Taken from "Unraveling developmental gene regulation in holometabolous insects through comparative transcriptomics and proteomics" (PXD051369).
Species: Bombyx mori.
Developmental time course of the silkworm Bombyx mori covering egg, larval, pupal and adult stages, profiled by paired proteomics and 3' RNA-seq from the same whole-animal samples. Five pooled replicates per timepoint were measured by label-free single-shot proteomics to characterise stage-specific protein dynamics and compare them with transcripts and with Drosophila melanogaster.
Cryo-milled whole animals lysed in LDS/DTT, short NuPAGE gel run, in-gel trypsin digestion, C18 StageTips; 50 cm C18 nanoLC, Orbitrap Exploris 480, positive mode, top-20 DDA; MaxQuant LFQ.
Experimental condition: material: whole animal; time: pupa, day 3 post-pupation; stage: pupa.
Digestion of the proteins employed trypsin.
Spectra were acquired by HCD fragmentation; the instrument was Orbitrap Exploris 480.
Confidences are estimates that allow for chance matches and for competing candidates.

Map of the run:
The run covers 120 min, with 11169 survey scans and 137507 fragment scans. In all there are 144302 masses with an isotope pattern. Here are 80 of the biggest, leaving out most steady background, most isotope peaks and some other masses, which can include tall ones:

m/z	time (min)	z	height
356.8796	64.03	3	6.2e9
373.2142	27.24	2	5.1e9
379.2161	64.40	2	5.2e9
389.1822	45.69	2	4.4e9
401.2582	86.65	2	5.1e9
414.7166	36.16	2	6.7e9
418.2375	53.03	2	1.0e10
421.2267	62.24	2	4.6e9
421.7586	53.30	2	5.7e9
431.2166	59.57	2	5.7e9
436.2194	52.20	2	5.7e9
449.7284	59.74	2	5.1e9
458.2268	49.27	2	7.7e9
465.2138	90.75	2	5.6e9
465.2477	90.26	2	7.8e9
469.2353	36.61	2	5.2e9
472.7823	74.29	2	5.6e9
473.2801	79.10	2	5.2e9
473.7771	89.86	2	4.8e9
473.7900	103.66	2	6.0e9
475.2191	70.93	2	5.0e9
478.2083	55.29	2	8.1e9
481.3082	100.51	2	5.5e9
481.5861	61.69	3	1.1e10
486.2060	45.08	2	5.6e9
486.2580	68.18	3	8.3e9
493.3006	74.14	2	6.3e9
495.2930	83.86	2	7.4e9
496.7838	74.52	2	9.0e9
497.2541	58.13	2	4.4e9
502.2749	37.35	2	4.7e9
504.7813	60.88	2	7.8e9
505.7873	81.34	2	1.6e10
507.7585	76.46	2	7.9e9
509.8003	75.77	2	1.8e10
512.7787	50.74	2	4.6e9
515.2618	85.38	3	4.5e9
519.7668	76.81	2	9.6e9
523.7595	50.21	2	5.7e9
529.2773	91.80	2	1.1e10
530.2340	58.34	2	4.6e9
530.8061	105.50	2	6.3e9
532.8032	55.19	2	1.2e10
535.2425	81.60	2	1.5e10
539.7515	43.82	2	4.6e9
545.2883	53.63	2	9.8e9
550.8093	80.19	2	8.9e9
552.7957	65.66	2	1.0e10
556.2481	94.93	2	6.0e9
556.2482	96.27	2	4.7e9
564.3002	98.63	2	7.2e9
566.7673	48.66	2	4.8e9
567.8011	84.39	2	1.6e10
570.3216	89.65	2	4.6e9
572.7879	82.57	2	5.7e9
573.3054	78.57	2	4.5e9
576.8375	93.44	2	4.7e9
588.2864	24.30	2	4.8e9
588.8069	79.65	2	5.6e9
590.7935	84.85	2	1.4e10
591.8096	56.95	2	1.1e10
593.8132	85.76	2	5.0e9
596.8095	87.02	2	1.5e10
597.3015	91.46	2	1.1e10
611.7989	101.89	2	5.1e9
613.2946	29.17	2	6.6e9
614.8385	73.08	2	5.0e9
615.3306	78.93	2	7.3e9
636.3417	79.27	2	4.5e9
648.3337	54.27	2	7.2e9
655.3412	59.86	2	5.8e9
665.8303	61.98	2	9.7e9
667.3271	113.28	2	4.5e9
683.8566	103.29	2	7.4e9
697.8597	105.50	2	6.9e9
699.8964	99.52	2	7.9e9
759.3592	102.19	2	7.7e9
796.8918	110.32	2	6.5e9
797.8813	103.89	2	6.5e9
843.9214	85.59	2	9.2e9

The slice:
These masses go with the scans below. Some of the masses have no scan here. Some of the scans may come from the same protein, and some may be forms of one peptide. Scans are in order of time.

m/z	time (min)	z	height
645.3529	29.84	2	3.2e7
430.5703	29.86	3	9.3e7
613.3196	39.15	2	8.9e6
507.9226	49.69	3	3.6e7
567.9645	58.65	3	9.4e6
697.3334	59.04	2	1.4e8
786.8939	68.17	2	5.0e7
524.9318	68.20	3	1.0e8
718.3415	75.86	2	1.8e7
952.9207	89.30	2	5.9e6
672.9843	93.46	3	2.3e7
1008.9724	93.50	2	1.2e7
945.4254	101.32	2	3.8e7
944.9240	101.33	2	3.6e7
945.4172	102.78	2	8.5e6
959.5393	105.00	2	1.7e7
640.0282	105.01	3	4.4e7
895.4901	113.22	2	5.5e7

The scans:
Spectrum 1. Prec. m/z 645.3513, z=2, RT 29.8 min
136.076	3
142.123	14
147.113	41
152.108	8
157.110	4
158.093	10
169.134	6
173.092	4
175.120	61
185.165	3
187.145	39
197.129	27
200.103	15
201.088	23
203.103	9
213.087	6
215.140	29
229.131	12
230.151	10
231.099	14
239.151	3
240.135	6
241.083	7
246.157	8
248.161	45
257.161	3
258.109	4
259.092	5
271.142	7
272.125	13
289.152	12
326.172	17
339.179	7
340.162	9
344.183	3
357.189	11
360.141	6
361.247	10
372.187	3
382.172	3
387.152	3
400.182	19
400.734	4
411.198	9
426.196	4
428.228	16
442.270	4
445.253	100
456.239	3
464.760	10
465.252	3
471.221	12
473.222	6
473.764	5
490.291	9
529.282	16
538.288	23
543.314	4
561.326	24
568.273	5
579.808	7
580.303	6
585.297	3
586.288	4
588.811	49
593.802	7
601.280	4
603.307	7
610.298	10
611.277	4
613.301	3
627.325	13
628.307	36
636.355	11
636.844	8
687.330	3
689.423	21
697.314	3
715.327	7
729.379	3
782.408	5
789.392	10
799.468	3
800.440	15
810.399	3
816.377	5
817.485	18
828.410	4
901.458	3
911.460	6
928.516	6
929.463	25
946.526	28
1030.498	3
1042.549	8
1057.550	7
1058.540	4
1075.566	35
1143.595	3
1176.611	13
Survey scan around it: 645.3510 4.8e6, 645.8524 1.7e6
Peak labels: {"y1": 147.113, "int. AE-CO": 173.092, "a2": 187.145, "b2-H2O": 197.129, "int. AE": 201.088, "int. TE-CO": 203.103, "int. TE-H2O": 213.087, "b2": 215.140, "y2-H2O": 230.151, "int. TE": 231.099, "int. EE-H2O": 241.083, "y2": 248.161, "int. QK": 257.161, "int. EQ": 258.109, "int. EE": 259.092, "b3-H2O": 326.172, "b3": 344.183, "int. TEE": 360.141, "y3": 361.247, "int. EEQ": 387.152, "y7-NH3++": 400.734, "int. KAEI": 442.270, "y8-H2O++": 464.760, "y8-NH3++": 465.252, "b4": 473.222, "y8++": 473.764, "y4": 490.291, "y9-H2O++": 529.282, "y9++": 538.288, "y5-H2O": 543.314, "y5": 561.326, "y10-H2O++": 579.808, "y10-NH3++": 580.303, "y10++": 588.811, "b5": 601.280, "precursor-H2O++": 636.355, "precursor-NH3++": 636.844, "y6": 689.423, "b6": 729.379, "b7-H2O": 782.408, "y7-H2O": 799.468, "y7": 817.485, "b8-H2O": 911.460, "y8-H2O": 928.516, "b8": 929.463, "y8": 946.526, "b9": 1042.549, "y9-H2O": 1057.550, "y9-NH3": 1058.540, "y9": 1075.566, "b10": 1143.595, "y10": 1176.611}
Ranked matches:
1. LTEEQKAEITK (confident, 99%)
Protein: Odorant binding protein (fmxg2I3, C0SQ80)

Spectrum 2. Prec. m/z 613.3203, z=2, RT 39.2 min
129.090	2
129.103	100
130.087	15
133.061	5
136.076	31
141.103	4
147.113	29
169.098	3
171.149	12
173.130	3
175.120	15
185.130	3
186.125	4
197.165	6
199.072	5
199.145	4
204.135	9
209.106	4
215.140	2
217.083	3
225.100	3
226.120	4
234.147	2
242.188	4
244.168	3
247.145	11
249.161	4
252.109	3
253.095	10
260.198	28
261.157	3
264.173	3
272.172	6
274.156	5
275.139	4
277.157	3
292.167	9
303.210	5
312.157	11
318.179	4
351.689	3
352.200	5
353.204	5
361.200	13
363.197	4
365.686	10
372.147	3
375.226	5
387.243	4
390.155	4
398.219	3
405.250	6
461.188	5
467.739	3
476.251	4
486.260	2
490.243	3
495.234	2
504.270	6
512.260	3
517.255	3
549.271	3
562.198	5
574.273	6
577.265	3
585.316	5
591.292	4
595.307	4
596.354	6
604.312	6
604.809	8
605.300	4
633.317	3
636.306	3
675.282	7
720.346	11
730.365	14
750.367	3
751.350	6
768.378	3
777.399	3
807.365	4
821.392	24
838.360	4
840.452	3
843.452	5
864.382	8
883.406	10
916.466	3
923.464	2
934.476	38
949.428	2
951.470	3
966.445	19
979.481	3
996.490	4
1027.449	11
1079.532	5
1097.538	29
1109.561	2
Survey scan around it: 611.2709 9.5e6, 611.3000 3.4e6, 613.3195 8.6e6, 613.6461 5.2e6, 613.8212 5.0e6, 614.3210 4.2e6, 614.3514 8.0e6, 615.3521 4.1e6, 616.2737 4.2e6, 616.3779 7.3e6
Peak labels: {"y1-H2O": 129.103, "y1-NH3": 130.087, "imm. Y": 136.076, "y1": 147.113, "y2-H2O": 242.188, "y2": 260.198, "a2": 264.173, "b2-H2O": 274.156, "b2-NH3": 275.139, "b2": 292.167, "y3": 375.226, "b3-H2O": 387.243, "b3": 405.250, "y8++": 467.739, "y4-H2O": 486.260, "y4": 504.270, "y9++": 549.271, "precursor-H2O++": 604.312, "precursor-NH3++": 604.809, "y5": 633.317, "y6": 720.346, "y7": 821.392, "y8-H2O": 916.466, "y8": 934.476, "b8-NH3": 949.428, "b8": 966.445, "b9": 1079.532, "y9": 1097.538}
Ranked matches:
1. KYLTSEEDLK (confident, 99%)
Protein: Odorant binding protein (fmxg2I3, C0SQ80)

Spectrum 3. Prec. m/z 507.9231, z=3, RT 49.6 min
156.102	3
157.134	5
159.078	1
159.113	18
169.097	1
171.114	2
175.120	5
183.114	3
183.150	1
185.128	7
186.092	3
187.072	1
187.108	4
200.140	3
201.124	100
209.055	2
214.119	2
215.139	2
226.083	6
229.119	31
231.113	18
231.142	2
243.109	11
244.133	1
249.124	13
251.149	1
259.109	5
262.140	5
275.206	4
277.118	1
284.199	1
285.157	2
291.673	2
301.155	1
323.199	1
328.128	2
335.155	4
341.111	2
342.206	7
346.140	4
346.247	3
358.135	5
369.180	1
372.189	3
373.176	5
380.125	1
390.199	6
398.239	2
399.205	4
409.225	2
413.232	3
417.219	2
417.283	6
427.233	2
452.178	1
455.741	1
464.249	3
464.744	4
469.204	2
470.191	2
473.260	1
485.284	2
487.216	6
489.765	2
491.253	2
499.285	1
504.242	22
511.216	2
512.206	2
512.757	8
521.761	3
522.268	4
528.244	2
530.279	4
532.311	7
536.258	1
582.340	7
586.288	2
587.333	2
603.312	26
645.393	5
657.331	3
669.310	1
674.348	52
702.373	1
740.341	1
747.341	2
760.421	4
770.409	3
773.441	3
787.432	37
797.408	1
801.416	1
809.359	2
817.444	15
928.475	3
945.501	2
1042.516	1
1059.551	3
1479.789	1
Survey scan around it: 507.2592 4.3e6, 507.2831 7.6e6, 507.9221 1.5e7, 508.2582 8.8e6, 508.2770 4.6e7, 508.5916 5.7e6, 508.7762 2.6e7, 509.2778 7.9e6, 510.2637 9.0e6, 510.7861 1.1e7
Peak labels: {"a2": 249.124, "b2-H2O": 259.109, "y2": 275.206, "b2": 277.118, "y6++": 323.199, "b3-H2O": 346.140, "y3": 346.247, "y8++": 409.225, "y4": 417.283, "y9-H2O++": 464.249, "y9-NH3++": 464.744, "y9++": 473.260, "y10-NH3++": 521.761, "y10++": 530.279, "y5": 532.311, "y6": 645.393, "y7": 760.421, "y8": 817.444, "y9-NH3": 928.475, "y9": 945.501, "y10-NH3": 1042.516, "y10": 1059.551}
Ranked matches:
1. EFSVNQGDIDAAKK (confident, 99%)
Protein: Odorant binding protein (fmxg2I3, C0SQ80)

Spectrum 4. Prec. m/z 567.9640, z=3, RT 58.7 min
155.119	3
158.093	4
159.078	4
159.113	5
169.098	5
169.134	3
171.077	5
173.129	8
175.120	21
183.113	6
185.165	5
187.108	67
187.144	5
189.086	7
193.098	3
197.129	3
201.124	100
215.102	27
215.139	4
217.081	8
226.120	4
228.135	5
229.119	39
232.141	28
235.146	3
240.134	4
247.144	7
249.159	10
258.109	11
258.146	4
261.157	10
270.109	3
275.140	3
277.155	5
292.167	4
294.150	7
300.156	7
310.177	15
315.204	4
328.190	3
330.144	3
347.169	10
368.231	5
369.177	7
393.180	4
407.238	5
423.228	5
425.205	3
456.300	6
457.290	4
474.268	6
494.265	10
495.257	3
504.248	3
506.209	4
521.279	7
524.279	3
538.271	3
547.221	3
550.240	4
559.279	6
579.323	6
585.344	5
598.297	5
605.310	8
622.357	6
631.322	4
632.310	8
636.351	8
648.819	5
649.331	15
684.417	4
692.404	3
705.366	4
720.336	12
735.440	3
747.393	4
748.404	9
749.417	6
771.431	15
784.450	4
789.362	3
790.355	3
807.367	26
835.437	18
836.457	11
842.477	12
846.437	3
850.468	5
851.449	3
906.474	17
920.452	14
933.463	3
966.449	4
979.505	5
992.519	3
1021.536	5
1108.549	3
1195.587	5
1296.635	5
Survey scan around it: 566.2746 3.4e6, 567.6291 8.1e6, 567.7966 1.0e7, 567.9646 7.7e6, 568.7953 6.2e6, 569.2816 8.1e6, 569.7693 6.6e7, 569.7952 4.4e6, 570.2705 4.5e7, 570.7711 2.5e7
Peak labels: {"y2-H2O": 258.146, "b2-NH3": 275.140, "b2": 292.167, "y6++": 368.231, "y3": 423.228, "y4": 494.265, "y10++": 598.297, "y5": 622.357, "b11-NH3++": 631.322, "y11++": 648.819, "y12++": 705.366, "y6": 735.440, "y7": 850.468, "b8": 966.449, "y8": 979.505, "y9": 1108.549, "y10": 1195.587, "y11": 1296.635}
Ranked matches:
1. KYLTSEEDLKAFEK via the M+1 peak (probable, 90%)
Protein: Odorant binding protein (fmxg2I3, C0SQ80)

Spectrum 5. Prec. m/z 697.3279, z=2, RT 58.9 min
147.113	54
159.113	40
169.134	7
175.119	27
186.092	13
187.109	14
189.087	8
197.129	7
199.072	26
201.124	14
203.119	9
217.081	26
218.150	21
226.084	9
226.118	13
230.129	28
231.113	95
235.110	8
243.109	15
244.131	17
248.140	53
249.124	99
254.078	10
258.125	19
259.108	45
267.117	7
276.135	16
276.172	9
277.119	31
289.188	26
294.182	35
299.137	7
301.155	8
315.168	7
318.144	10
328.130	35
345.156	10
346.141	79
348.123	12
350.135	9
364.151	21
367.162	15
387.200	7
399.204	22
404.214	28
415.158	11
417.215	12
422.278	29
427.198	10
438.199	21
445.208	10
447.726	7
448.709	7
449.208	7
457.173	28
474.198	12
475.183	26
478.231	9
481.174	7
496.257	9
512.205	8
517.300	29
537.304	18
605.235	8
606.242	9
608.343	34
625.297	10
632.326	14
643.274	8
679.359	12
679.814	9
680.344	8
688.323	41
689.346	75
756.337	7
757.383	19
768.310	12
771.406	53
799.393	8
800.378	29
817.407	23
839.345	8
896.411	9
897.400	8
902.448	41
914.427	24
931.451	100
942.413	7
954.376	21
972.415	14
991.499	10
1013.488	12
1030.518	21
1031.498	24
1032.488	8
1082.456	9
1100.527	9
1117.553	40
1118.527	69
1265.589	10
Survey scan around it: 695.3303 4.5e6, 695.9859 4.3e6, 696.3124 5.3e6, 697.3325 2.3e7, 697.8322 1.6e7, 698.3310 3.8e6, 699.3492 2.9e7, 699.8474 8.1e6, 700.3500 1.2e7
Compared with scan 3, this peptide measures about 128.11 Da lighter. The peaks in common include scan 3's b2. Shifted by that mass: scan 3's y5 to 404.214 (y4 here), y6 to 517.300 (y5 here), y7 to 632.326 (y6 here), y8 to 689.346 (y7 here), y9 to 817.407 (y8 here).
Peak labels: {"y1": 147.113, "y2-NH3": 201.124, "y2": 218.150, "a2": 249.124, "b2-H2O": 259.108, "b2": 277.119, "y3": 289.188, "b3-H2O": 346.141, "b3": 364.151, "y4": 404.214, "int. NQGD": 415.158, "b4-H2O": 445.208, "y5": 517.300, "y6": 632.326, "precursor-H2O++": 688.323, "y7": 689.346, "y8-H2O": 799.393, "y8-NH3": 800.378, "y8": 817.407, "y9-NH3": 914.427, "y9": 931.451, "y10-NH3": 1013.488, "y10": 1030.518, "y11-NH3": 1100.527, "y11": 1117.553}
Ranked matches:
1. EFSVNQGDIDAAK (probable, 90%)
Protein: Odorant binding protein (fmxg2I3, C0SQ80)
Apparently also in the isolation window: QFSEMYADKFK/2 at m/z 697.33, with b2 276.135, y2 294.182, y3 422.278, y4 537.304, y5 608.343, y6 771.406, y7 902.448, y9 1118.527, y10 1265.589

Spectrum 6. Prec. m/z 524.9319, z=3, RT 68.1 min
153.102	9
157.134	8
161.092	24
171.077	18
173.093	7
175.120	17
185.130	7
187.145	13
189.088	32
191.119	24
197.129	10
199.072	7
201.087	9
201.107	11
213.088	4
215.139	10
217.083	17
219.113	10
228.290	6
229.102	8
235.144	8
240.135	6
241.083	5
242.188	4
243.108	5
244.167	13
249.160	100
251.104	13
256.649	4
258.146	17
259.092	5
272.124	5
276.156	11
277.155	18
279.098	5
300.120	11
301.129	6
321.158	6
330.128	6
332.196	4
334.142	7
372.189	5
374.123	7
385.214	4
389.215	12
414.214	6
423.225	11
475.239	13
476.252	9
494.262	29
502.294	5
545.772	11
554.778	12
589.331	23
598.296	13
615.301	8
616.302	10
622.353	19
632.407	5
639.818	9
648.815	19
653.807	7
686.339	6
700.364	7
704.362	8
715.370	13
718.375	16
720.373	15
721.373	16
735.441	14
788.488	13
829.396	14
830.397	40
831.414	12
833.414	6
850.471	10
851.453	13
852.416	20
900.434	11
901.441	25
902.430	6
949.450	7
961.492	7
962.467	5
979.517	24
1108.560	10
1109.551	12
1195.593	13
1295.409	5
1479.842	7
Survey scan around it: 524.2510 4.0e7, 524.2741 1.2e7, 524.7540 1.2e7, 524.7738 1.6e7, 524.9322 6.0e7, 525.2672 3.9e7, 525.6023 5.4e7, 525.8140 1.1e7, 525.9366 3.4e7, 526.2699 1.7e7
Peak labels: {"a2": 249.160, "y2-H2O": 258.146, "y2": 276.156, "b2": 277.155, "int. EED": 374.123, "y3": 423.225, "y4-H2O": 476.252, "y4": 494.262, "y9-H2O++": 545.772, "y9++": 554.778, "y10++": 598.296, "y5": 622.353, "y11-H2O++": 639.818, "y11++": 648.815, "y6": 735.441, "y7": 850.471, "y8-H2O": 961.492, "y8": 979.517, "y9": 1108.560, "y10": 1195.593}
Ranked matches:
1. YLTSEEDLKAFEK (confident, 99%)
Protein: Odorant binding protein (fmxg2I3, C0SQ80)

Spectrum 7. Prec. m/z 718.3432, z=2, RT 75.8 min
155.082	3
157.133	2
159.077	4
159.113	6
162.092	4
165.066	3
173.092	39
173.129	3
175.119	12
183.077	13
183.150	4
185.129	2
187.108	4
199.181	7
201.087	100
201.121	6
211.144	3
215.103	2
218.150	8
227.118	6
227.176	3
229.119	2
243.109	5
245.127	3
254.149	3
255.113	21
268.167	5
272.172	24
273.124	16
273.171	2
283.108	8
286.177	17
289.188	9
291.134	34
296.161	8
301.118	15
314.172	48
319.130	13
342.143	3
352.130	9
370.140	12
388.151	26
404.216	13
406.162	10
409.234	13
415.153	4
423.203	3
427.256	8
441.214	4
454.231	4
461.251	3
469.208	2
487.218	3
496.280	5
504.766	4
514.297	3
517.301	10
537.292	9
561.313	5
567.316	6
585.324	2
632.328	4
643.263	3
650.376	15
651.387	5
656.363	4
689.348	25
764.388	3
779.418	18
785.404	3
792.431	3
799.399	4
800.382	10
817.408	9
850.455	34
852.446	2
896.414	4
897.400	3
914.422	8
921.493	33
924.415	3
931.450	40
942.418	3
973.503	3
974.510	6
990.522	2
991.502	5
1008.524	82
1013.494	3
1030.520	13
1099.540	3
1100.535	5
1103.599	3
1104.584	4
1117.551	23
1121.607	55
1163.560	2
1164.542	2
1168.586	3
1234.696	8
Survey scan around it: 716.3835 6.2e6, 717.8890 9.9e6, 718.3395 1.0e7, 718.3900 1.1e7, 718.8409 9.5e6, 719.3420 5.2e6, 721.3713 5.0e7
Against scan 5, the neutral mass is about 42.03 Da heavier. Shared peaks include scan 5's y4, y5, y6, y7, y8, y9, y10 and y11.
Peak labels: {"y2-NH3": 201.121, "y2": 218.150, "y3": 289.188, "a2": 291.134, "b2-H2O": 301.118, "b2": 319.130, "b3-H2O": 388.151, "y4": 404.216, "b3": 406.162, "b4-H2O": 487.218, "y5": 517.301, "y6": 632.328, "y7": 689.348, "y8-H2O": 799.399, "y8-NH3": 800.382, "y8": 817.408, "y9-NH3": 914.422, "y9": 931.450, "y10-NH3": 1013.494, "y10": 1030.520, "y11-H2O": 1099.540, "y11-NH3": 1100.535, "y11": 1117.551}
Ranked matches:
1. [+42.0106]-EFSVNQGDIDAAK (likely, 70%)
Protein: Odorant binding protein (fmxg2I3, C0SQ80), if the peptide is right

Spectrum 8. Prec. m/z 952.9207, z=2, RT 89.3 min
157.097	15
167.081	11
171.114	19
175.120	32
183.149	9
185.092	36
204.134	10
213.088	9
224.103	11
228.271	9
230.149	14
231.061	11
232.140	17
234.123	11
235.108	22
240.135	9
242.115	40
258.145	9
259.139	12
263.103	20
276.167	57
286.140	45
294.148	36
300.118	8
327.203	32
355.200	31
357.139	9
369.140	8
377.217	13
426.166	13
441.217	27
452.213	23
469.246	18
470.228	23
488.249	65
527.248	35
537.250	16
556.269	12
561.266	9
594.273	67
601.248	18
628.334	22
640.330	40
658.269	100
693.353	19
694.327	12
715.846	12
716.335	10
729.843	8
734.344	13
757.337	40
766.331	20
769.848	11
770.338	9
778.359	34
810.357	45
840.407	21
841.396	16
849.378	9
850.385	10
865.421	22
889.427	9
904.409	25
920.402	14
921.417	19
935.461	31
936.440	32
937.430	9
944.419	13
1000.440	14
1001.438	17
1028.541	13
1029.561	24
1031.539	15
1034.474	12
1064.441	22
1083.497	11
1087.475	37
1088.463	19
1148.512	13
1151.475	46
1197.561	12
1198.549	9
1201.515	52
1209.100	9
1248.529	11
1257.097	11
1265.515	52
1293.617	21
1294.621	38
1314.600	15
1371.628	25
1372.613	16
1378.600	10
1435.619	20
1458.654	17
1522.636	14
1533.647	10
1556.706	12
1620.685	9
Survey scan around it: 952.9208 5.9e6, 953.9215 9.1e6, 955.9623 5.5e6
Peak labels: {"b2": 171.114, "int. PSG-H2O": 224.103, "y2-CH4SO": 230.149, "int. PSG": 242.115, "a3": 258.145, "b3": 286.140, "y2": 294.148, "int. DPS": 300.118, "int. PSGL": 355.200, "int. GDPS": 357.139, "y3-CH4SO": 377.217, "y3": 441.217, "b5-H2O": 452.213, "b5": 470.228, "b6": 527.248, "y4-CH4SO": 537.250, "y5-CH4SO": 594.273, "y4": 601.248, "b7": 640.330, "y5": 658.269, "y6": 757.337, "y14-CH4SO++": 778.359, "y14++": 810.357, "y7-CH4SO": 840.407, "y7": 904.409, "precursor-NH3++": 944.419, "y8-CH4SO": 1000.440, "b10": 1001.438, "y8": 1064.441, "y9-CH4SO": 1087.475, "b11": 1148.512, "y9": 1151.475, "y10-CH4SO": 1201.515, "y10": 1265.515, "y11-CH4SO": 1314.600, "y12-CH4SO": 1371.628, "y11": 1378.600, "y12": 1435.619, "y13-CH4SO": 1458.654, "y13": 1522.636}
Ranked matches:
1. LGDPSGLNSC[+57.0215]FVGC[+57.0215]FM[+15.9949]K (confident, 99%)
Protein: Odorant binding protein (fmxg2I3, C0SQ80)

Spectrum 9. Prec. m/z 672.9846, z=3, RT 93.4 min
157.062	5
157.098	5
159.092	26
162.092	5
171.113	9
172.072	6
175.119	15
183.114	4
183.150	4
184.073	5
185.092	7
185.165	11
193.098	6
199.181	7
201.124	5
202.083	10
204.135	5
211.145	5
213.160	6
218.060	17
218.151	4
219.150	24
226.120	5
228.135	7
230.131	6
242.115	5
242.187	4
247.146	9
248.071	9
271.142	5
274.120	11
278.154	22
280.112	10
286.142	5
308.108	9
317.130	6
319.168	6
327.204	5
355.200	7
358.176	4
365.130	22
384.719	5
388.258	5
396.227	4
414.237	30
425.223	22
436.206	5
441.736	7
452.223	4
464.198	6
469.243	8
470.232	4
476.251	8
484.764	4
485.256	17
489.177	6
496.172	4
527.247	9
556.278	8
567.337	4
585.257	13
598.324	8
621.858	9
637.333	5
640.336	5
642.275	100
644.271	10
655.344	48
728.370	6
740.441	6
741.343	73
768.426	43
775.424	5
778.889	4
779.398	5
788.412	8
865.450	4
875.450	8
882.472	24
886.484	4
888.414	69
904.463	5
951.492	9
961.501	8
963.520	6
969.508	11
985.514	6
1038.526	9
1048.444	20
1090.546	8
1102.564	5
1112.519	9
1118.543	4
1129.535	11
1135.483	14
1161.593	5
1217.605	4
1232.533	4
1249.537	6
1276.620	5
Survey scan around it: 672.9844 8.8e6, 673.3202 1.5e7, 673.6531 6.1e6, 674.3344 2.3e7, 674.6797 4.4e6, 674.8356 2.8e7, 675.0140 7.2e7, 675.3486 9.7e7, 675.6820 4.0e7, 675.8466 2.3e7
Peak labels: {"int. VG": 157.098, "int. LG": 171.113, "int. NS-H2O": 184.073, "int. PS": 185.092, "int. NS": 202.083, "int. GC[+57.0215]": 218.060, "int. LN": 228.135, "int. PSG": 242.115, "b2": 242.187, "b5-H2O++": 247.146, "int. SC[+57.0215]": 248.071, "y2": 278.154, "int. C[+57.0215]F-CO": 280.112, "int. LGD": 286.142, "int. C[+57.0215]F": 308.108, "int. VGC[+57.0215]": 317.130, "b7-H2O++": 319.168, "int. PSGL": 355.200, "int. GC[+57.0215]F": 365.130, "b8++": 384.719, "b4-H2O": 396.227, "b4": 414.237, "y3": 425.223, "b9++": 441.736, "int. C[+57.0215]FVG": 464.198, "int. PSGLN": 469.243, "b10-H2O++": 476.251, "b10++": 485.256, "int. GC[+57.0215]FM": 496.172, "int. PSGLNS": 556.278, "y4": 585.257, "b6": 598.324, "b7-H2O": 637.333, "y5": 642.275, "b7": 655.344, "y6": 741.343, "b8": 768.426, "b9-NH3": 865.450, "b9": 882.472, "y7": 888.414, "b10-H2O": 951.492, "b10": 969.508, "y8": 1048.444, "b11-NH3": 1112.519, "b11": 1129.535, "y9": 1135.483, "y10": 1249.537, "b12": 1276.620}
Ranked matches:
1. KLGDPSGLNSC[+57.0215]FVGC[+57.0215]FMK (confident, 99%)
Protein: Odorant binding protein (fmxg2I3, C0SQ80)

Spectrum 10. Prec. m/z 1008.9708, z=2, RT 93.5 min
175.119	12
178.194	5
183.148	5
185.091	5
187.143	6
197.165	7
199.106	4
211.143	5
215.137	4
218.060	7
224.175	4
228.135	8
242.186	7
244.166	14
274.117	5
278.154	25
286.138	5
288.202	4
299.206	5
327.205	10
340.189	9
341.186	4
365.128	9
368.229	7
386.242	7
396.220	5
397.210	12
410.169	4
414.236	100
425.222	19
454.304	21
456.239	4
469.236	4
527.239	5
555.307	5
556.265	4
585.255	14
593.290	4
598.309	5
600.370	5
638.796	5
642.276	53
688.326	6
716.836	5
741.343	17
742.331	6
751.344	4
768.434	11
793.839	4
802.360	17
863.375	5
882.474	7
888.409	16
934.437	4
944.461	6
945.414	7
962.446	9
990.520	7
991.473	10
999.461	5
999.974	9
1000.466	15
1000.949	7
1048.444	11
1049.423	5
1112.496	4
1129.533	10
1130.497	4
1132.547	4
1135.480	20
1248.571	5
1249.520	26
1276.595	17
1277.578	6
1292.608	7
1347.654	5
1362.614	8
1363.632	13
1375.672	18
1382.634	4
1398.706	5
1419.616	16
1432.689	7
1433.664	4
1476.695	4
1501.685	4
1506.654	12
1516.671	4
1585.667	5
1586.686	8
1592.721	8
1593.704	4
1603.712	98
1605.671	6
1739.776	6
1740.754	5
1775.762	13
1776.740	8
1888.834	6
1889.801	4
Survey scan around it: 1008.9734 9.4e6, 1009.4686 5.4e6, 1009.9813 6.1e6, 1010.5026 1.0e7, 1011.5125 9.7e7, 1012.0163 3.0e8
Same neutral mass as scan 9, at another charge and at about the same time. Recurring here: scan 9's y3, y4, y5, y6, y7, y8, y9 and y10.
Peak labels: {"int. PS": 185.091, "int. GC[+57.0215]": 218.060, "b2-H2O": 224.175, "int. LN": 228.135, "b2": 242.186, "y2": 278.154, "int. LGD": 286.138, "b3": 299.206, "int. GC[+57.0215]F": 365.128, "a4": 386.242, "b4-H2O": 396.220, "b4-NH3": 397.210, "b4": 414.236, "y3": 425.222, "b11-H2O++": 556.265, "y4": 585.255, "b6": 598.309, "b12++": 638.796, "y5": 642.276, "b13++": 688.326, "b14++": 716.836, "y6": 741.343, "b8": 768.434, "y14-NH3++": 793.839, "y14++": 802.360, "b9": 882.474, "y7": 888.409, "precursor-H2O++": 999.974, "precursor-NH3++": 1000.466, "y8": 1048.444, "b11-NH3": 1112.496, "b11": 1129.533, "y9": 1135.480, "y10": 1249.520, "b12": 1276.595, "y11": 1362.614, "b13": 1375.672, "y12": 1419.616, "b14": 1432.689, "y13": 1506.654, "y14-H2O": 1585.667, "y14-NH3": 1586.686, "b15": 1592.721, "y14": 1603.712, "b16": 1739.776, "y16": 1775.762, "y17": 1888.834}
Ranked matches:
1. KLGDPSGLNSC[+57.0215]FVGC[+57.0215]FMK (confident, 99%)
Protein: Odorant binding protein (fmxg2I3, C0SQ80)

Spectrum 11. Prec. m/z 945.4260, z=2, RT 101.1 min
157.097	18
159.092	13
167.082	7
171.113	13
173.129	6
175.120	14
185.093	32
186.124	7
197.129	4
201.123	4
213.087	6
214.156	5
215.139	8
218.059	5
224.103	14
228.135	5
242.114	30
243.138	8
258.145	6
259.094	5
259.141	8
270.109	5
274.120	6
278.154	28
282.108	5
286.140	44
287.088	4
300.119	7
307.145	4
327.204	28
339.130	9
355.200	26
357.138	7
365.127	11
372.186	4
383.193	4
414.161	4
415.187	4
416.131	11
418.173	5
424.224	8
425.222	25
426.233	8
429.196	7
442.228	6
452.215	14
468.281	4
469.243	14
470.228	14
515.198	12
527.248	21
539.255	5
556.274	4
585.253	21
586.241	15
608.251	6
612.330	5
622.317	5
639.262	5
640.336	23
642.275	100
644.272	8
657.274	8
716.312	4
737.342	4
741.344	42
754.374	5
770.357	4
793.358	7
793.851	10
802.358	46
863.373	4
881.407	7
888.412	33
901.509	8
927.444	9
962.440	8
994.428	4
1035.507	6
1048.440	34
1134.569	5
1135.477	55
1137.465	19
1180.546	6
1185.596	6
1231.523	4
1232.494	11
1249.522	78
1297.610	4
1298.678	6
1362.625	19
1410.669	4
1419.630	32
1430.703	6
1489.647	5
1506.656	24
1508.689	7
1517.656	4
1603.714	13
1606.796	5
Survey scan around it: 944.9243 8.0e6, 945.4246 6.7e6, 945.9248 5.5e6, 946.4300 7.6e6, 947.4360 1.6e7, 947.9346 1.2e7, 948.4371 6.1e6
Peak labels: {"int. VG": 157.097, "int. PS-H2O": 167.082, "b2": 171.113, "int. PS": 185.093, "int. DP": 213.087, "int. GC[+57.0215]": 218.059, "int. PSG-H2O": 224.103, "int. LN": 228.135, "int. PSG": 242.114, "a3": 258.145, "int. GDP": 270.109, "y2": 278.154, "int. DPS-H2O": 282.108, "b3": 286.140, "int. DPS": 300.119, "a4": 355.200, "int. GC[+57.0215]F": 365.127, "int. SGLN": 372.186, "b4": 383.193, "y3": 425.222, "a5": 442.228, "b5-H2O": 452.215, "int. PSGLN": 469.243, "b5": 470.228, "b6": 527.248, "int. PSGLNS": 556.274, "y4": 585.253, "b7-H2O": 622.317, "b7": 640.336, "y5": 642.275, "b8-NH3": 737.342, "y6": 741.344, "b8": 754.374, "y14-H2O++": 793.358, "y14-NH3++": 793.851, "y14++": 802.358, "y7": 888.412, "y8": 1048.440, "y9": 1135.477, "y10-NH3": 1232.494, "y10": 1249.522, "y12": 1419.630, "y13": 1506.656, "y14": 1603.714}
Ranked matches:
1. LGDPSGLNSC[+57.0215]FVGC[+57.0215]FMK via the M+1 peak (confident, 99%)
Protein: Odorant binding protein (fmxg2I3, C0SQ80)

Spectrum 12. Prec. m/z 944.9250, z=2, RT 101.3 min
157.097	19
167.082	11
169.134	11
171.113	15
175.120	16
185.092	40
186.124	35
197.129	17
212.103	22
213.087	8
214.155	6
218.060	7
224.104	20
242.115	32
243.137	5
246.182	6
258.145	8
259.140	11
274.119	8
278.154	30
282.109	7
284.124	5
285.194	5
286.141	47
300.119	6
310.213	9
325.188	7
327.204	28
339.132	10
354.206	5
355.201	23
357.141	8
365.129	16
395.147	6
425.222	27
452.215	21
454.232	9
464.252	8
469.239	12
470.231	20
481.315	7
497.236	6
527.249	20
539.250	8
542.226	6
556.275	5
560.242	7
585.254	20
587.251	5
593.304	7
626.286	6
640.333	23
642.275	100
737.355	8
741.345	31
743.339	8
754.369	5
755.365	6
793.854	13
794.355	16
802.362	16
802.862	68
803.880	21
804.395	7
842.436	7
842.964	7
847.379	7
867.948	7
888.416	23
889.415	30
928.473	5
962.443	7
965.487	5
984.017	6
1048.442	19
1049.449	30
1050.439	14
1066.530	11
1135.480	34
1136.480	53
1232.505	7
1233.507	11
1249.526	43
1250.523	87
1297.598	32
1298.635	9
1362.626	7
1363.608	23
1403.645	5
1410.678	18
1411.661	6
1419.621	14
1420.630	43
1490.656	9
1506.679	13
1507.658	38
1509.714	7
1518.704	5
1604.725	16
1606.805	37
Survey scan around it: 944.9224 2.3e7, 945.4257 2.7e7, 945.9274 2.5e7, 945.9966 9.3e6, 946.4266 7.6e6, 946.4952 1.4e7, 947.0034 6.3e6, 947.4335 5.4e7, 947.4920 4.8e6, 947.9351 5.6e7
Compared with scan 8, this peptide measures about 15.99 Da lighter. Shared peaks include scan 8's b2, b3, b5, b6 and b7. Shifted by that mass: scan 8's y2 to 278.154, y3 to 425.222, y4 to 585.254, y5 to 642.275, y6 to 741.345.
Peak labels: {"b2": 171.113, "int. PSG-H2O": 224.104, "int. PSG": 242.115, "a3": 258.145, "y2": 278.154, "int. DPS-H2O": 282.109, "b3": 286.141, "int. DPS": 300.119, "int. PSGL": 355.201, "int. GDPS": 357.141, "int. GC[+57.0215]F": 365.129, "y3": 425.222, "b5-H2O": 452.215, "int. PSGLN": 469.239, "b5": 470.231, "b6": 527.249, "int. PSGLNS": 556.275, "y4": 585.254, "b7": 640.333, "y5": 642.275, "b8-NH3": 737.355, "y6": 741.345, "b8": 754.369, "y14-NH3++": 793.854, "y14-NH3++ isotope": 794.355, "y14++": 802.362, "y7": 888.416, "y8": 1048.442, "y9": 1135.480, "y10-NH3": 1232.505, "y10-NH3 isotope": 1233.507, "y10": 1249.526, "y12": 1419.621, "y13": 1506.679}
Ranked matches:
1. LGDPSGLNSC[+57.0215]FVGC[+57.0215]FMK (confident, 99%)
Protein: Odorant binding protein (fmxg2I3, C0SQ80)

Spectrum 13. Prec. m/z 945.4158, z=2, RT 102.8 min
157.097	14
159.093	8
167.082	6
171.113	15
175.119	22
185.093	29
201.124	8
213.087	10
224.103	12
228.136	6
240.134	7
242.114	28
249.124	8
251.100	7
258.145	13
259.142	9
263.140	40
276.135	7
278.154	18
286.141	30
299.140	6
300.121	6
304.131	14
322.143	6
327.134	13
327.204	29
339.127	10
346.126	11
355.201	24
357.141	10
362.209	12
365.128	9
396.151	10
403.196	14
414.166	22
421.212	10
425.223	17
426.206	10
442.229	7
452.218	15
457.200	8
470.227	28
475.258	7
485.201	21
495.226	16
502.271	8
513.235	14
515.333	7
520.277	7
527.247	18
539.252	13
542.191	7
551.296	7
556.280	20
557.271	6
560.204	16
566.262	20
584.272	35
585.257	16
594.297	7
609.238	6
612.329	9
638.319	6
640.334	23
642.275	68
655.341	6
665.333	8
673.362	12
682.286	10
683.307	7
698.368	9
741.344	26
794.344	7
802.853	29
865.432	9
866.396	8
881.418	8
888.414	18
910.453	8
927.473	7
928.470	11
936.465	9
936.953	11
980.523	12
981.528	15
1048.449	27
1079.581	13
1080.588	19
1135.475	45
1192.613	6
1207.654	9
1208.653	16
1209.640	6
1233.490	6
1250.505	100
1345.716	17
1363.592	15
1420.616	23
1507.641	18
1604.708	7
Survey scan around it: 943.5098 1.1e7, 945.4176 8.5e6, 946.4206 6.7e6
Against scan 12, the neutral mass is about 0.98 Da heavier. Shared peaks include scan 12's y2, y3, y4, y5, y6, y7, y8 and y9. Moved by the same mass, divided by the ion's charge: scan 12's y10 to 1250.505, y12 to 1420.616, y13 to 1507.641, y14++ to 802.853.
Peak labels: {"b2": 171.113, "int. PSG-H2O": 224.103, "int. PSG": 242.114, "a3": 258.145, "y2": 278.154, "b3": 286.141, "int. DPS": 300.121, "int. PSGL": 355.201, "int. GDPS": 357.141, "int. GC[+57.0215]F": 365.128, "y3": 425.223, "a5": 442.229, "b5-H2O": 452.218, "b5": 470.227, "b6": 527.247, "y4": 585.257, "b7": 640.334, "y5": 642.275, "y6": 741.344, "y14-NH3++": 794.344, "y14++": 802.853, "y7": 888.414, "y8": 1048.449, "y9": 1135.475, "y10-NH3": 1233.490, "y10": 1250.505, "y11": 1363.592, "y12": 1420.616, "y13": 1507.641, "y14": 1604.708}
Ranked matches:
1. LGDPSGLN[+0.9840]SC[+57.0215]FVGC[+57.0215]FMK (confident, 99%)
Protein: Odorant binding protein (fmxg2I3, C0SQ80)

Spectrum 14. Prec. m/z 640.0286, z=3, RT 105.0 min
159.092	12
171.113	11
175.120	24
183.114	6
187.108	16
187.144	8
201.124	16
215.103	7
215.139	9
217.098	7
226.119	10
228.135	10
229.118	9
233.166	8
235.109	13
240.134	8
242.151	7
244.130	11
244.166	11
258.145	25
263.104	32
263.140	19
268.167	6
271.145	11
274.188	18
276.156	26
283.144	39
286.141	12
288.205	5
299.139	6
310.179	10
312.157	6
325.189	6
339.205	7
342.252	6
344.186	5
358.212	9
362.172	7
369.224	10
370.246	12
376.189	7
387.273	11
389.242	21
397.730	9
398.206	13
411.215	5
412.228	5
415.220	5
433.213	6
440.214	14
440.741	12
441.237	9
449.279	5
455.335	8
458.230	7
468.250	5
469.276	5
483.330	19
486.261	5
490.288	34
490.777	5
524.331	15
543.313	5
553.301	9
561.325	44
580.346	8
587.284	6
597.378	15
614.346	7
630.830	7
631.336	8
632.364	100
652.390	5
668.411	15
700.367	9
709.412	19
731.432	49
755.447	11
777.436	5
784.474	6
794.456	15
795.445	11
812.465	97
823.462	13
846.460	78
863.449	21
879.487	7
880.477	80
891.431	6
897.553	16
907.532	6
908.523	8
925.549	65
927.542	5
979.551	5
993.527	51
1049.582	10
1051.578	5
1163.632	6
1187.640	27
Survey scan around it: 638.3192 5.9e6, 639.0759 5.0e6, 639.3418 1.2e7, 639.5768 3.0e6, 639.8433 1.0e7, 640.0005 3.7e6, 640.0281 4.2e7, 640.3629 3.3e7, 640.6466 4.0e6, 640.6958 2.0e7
Peak labels: {"int. GI": 171.113, "b2-NH3": 183.114, "int. DV-CO": 187.108, "int. TI-CO": 187.144, "int. DV": 215.103, "int. TI": 215.139, "int. AAT-H2O": 226.119, "int. IN": 228.135, "b5-H2O++": 233.166, "int. FD-CO": 235.109, "b3-NH3": 240.134, "int. AGI": 242.151, "int. AAT": 244.130, "y2-H2O": 258.145, "int. FD": 263.104, "y2": 276.156, "int. DVA": 286.141, "a4": 342.252, "int. FDV": 362.172, "b8-H2O++": 369.224, "b4": 370.246, "int. LFD": 376.189, "y3": 389.242, "b9-H2O++": 397.730, "y8-NH3++": 415.220, "int. GLFD": 433.213, "a5": 455.335, "b5": 483.330, "y4": 490.288, "y5-H2O": 543.313, "y5": 561.325, "b6-NH3": 580.346, "b6": 597.378, "y6-H2O": 614.346, "y6": 632.364, "b7": 668.411, "y7": 731.432, "b8": 755.447, "a9": 784.474, "b9-H2O": 794.456, "b9-NH3": 795.445, "b9": 812.465, "y8": 846.460, "a10": 897.553, "b10-H2O": 907.532, "b10-NH3": 908.523, "b10": 925.549, "y9": 993.527, "y11": 1163.632, "b12": 1187.640}
Ranked matches:
1. KAGIINASGLFDVAATIEK (confident, 99%)
Protein: Odorant binding protein (fmxg2I3, C0SQ80)

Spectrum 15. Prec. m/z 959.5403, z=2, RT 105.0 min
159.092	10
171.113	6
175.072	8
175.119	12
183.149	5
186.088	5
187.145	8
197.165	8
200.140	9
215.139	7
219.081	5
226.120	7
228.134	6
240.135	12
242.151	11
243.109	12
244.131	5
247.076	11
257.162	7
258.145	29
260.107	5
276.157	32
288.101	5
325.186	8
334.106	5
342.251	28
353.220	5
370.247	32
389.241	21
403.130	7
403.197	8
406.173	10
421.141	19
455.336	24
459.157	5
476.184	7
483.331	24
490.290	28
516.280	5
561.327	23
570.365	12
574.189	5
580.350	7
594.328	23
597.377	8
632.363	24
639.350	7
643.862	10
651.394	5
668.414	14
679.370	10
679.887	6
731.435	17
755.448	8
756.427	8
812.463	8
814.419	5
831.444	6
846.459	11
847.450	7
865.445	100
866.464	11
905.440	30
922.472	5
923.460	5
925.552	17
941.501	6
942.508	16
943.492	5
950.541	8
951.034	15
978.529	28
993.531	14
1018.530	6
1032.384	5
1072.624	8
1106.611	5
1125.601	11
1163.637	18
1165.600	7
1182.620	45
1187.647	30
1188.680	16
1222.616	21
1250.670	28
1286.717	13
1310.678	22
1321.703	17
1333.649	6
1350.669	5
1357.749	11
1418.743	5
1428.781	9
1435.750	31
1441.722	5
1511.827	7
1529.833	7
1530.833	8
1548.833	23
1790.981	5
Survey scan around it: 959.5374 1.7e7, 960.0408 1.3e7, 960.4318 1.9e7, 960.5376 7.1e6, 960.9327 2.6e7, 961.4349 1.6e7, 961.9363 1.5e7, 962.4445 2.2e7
The same neutral mass as scan 14, at another charge and at about the same time. Recurring here: scan 14's y3, y4, y5, y6, y7, y8, y9 and y11.
Peak labels: {"int. GI": 171.113, "int. NA": 186.088, "int. TI-CO": 187.145, "b2": 200.140, "int. TI": 215.139, "int. AAT-H2O": 226.120, "int. IN": 228.134, "b3-NH3": 240.135, "int. AGI": 242.151, "int. AAT": 244.131, "b3": 257.162, "y2-H2O": 258.145, "y2": 276.157, "a4": 342.251, "b4-NH3": 353.220, "b4": 370.247, "y3": 389.241, "a5": 455.336, "b5": 483.331, "y4": 490.290, "y5": 561.327, "b6-NH3": 580.350, "b12++": 594.328, "b6": 597.377, "y6": 632.363, "b13++": 643.862, "b7": 668.414, "y7": 731.435, "b8": 755.448, "b9": 812.463, "y8": 846.459, "b10": 925.552, "precursor-H2O++": 950.541, "precursor-NH3++": 951.034, "y9": 993.531, "b11": 1072.624, "y10": 1106.611, "y11": 1163.637, "b12": 1187.647, "y12": 1250.670, "b13": 1286.717, "y13": 1321.703, "b14": 1357.749, "b15": 1428.781, "y14": 1435.750, "b16-H2O": 1511.827, "b16": 1529.833, "y15-H2O": 1530.833, "y15": 1548.833}
Ranked matches:
1. KAGIINASGLFDVAATIEK (confident, 99%)
Protein: Odorant binding protein (fmxg2I3, C0SQ80)

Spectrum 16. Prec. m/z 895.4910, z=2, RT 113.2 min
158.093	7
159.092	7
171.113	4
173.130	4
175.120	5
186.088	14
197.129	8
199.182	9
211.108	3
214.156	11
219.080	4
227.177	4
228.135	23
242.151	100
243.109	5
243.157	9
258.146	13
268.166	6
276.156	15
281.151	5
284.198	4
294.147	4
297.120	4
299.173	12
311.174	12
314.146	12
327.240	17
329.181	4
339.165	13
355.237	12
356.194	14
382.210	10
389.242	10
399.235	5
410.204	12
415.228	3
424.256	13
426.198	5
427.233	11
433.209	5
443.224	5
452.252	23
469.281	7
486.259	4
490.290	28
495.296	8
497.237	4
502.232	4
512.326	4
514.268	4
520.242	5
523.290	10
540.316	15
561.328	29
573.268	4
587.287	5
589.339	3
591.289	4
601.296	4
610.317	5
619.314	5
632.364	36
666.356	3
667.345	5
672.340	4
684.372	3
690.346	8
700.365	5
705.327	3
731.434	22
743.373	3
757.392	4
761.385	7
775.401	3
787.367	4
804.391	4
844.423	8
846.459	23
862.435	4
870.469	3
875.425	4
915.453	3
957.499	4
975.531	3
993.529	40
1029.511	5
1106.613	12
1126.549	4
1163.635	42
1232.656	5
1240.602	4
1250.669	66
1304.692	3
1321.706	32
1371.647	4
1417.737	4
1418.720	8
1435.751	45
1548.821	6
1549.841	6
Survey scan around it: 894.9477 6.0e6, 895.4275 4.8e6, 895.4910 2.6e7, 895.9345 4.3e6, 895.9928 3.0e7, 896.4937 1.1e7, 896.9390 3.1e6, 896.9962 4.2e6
Compared with scan 14, this peptide measures about 128.10 Da lighter. Recurring here: scan 14's y3, y4, y5, y6, y7, y8, y9 and y11. Moved by the same mass: scan 14's b4 to 242.151 (b3 here), b5 to 355.237 (b4 here), b6 to 469.281 (b5 here), b7 to 540.316 (b6 here), b9 to 684.372 (b8 here).
Peak labels: {"int. NA-CO": 158.093, "int. GI": 171.113, "int. NA": 186.088, "int. II-CO": 199.182, "a3": 214.156, "int. II": 227.177, "int. IN": 228.135, "b3": 242.151, "y2-H2O": 258.146, "y2": 276.156, "int. GII": 284.198, "int. INA": 299.173, "a4": 327.240, "int. ASGL": 329.181, "b4": 355.237, "y3": 389.242, "int. GLFD": 433.209, "b5-NH3": 452.252, "b5": 469.281, "y4": 490.290, "b6-NH3": 523.290, "b6": 540.316, "y5": 561.328, "b7-NH3": 610.317, "y6": 632.364, "b8-H2O": 666.356, "b8-NH3": 667.345, "b8": 684.372, "y7": 731.434, "y8": 846.459, "y9": 993.529, "y10": 1106.613, "y11": 1163.635, "y12-H2O": 1232.656, "y12": 1250.669, "y13": 1321.706, "y14-H2O": 1417.737, "y14-NH3": 1418.720, "y14": 1435.751, "y15": 1548.821}
Ranked matches:
1. AGIINASGLFDVAATIEK (confident, 99%)
Protein: Odorant binding protein (fmxg2I3, C0SQ80)

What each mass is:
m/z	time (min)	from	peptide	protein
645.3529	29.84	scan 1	LTEEQKAEITK	fmxg2I3
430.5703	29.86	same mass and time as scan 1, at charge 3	LTEEQKAEITK	fmxg2I3
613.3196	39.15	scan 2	KYLTSEEDLK	fmxg2I3
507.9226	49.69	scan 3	EFSVNQGDIDAAKK	fmxg2I3
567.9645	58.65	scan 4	KYLTSEEDLKAFEK via the M+1 peak	fmxg2I3
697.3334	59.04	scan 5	EFSVNQGDIDAAK	fmxg2I3
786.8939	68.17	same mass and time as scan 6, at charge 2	YLTSEEDLKAFEK	fmxg2I3
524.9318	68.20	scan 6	YLTSEEDLKAFEK	fmxg2I3
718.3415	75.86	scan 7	[+42.0106]-EFSVNQGDIDAAK (uncertain)	fmxg2I3, if the peptide is right
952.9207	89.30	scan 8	LGDPSGLNSC[+57.0215]FVGC[+57.0215]FM[+15.9949]K	fmxg2I3
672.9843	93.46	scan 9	KLGDPSGLNSC[+57.0215]FVGC[+57.0215]FMK	fmxg2I3
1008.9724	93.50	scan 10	KLGDPSGLNSC[+57.0215]FVGC[+57.0215]FMK	fmxg2I3
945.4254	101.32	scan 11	LGDPSGLNSC[+57.0215]FVGC[+57.0215]FMK via the M+1 peak	fmxg2I3
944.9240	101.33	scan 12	LGDPSGLNSC[+57.0215]FVGC[+57.0215]FMK	fmxg2I3
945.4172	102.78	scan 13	LGDPSGLN[+0.9840]SC[+57.0215]FVGC[+57.0215]FMK	fmxg2I3
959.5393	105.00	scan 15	KAGIINASGLFDVAATIEK	fmxg2I3
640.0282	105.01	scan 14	KAGIINASGLFDVAATIEK	fmxg2I3
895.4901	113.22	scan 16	AGIINASGLFDVAATIEK	fmxg2I3

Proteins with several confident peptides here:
- Scans 1, 2, 3, 4, 5, 6, 8, 9, 10, 11, 12, 13, 14, 15 and 16: 10 peptides of Odorant binding protein (fmxg2I3, C0SQ80). These scans cover residues 21-31, 43-92 and 95-108 of its 150 residues. Scan 7 may belong here too.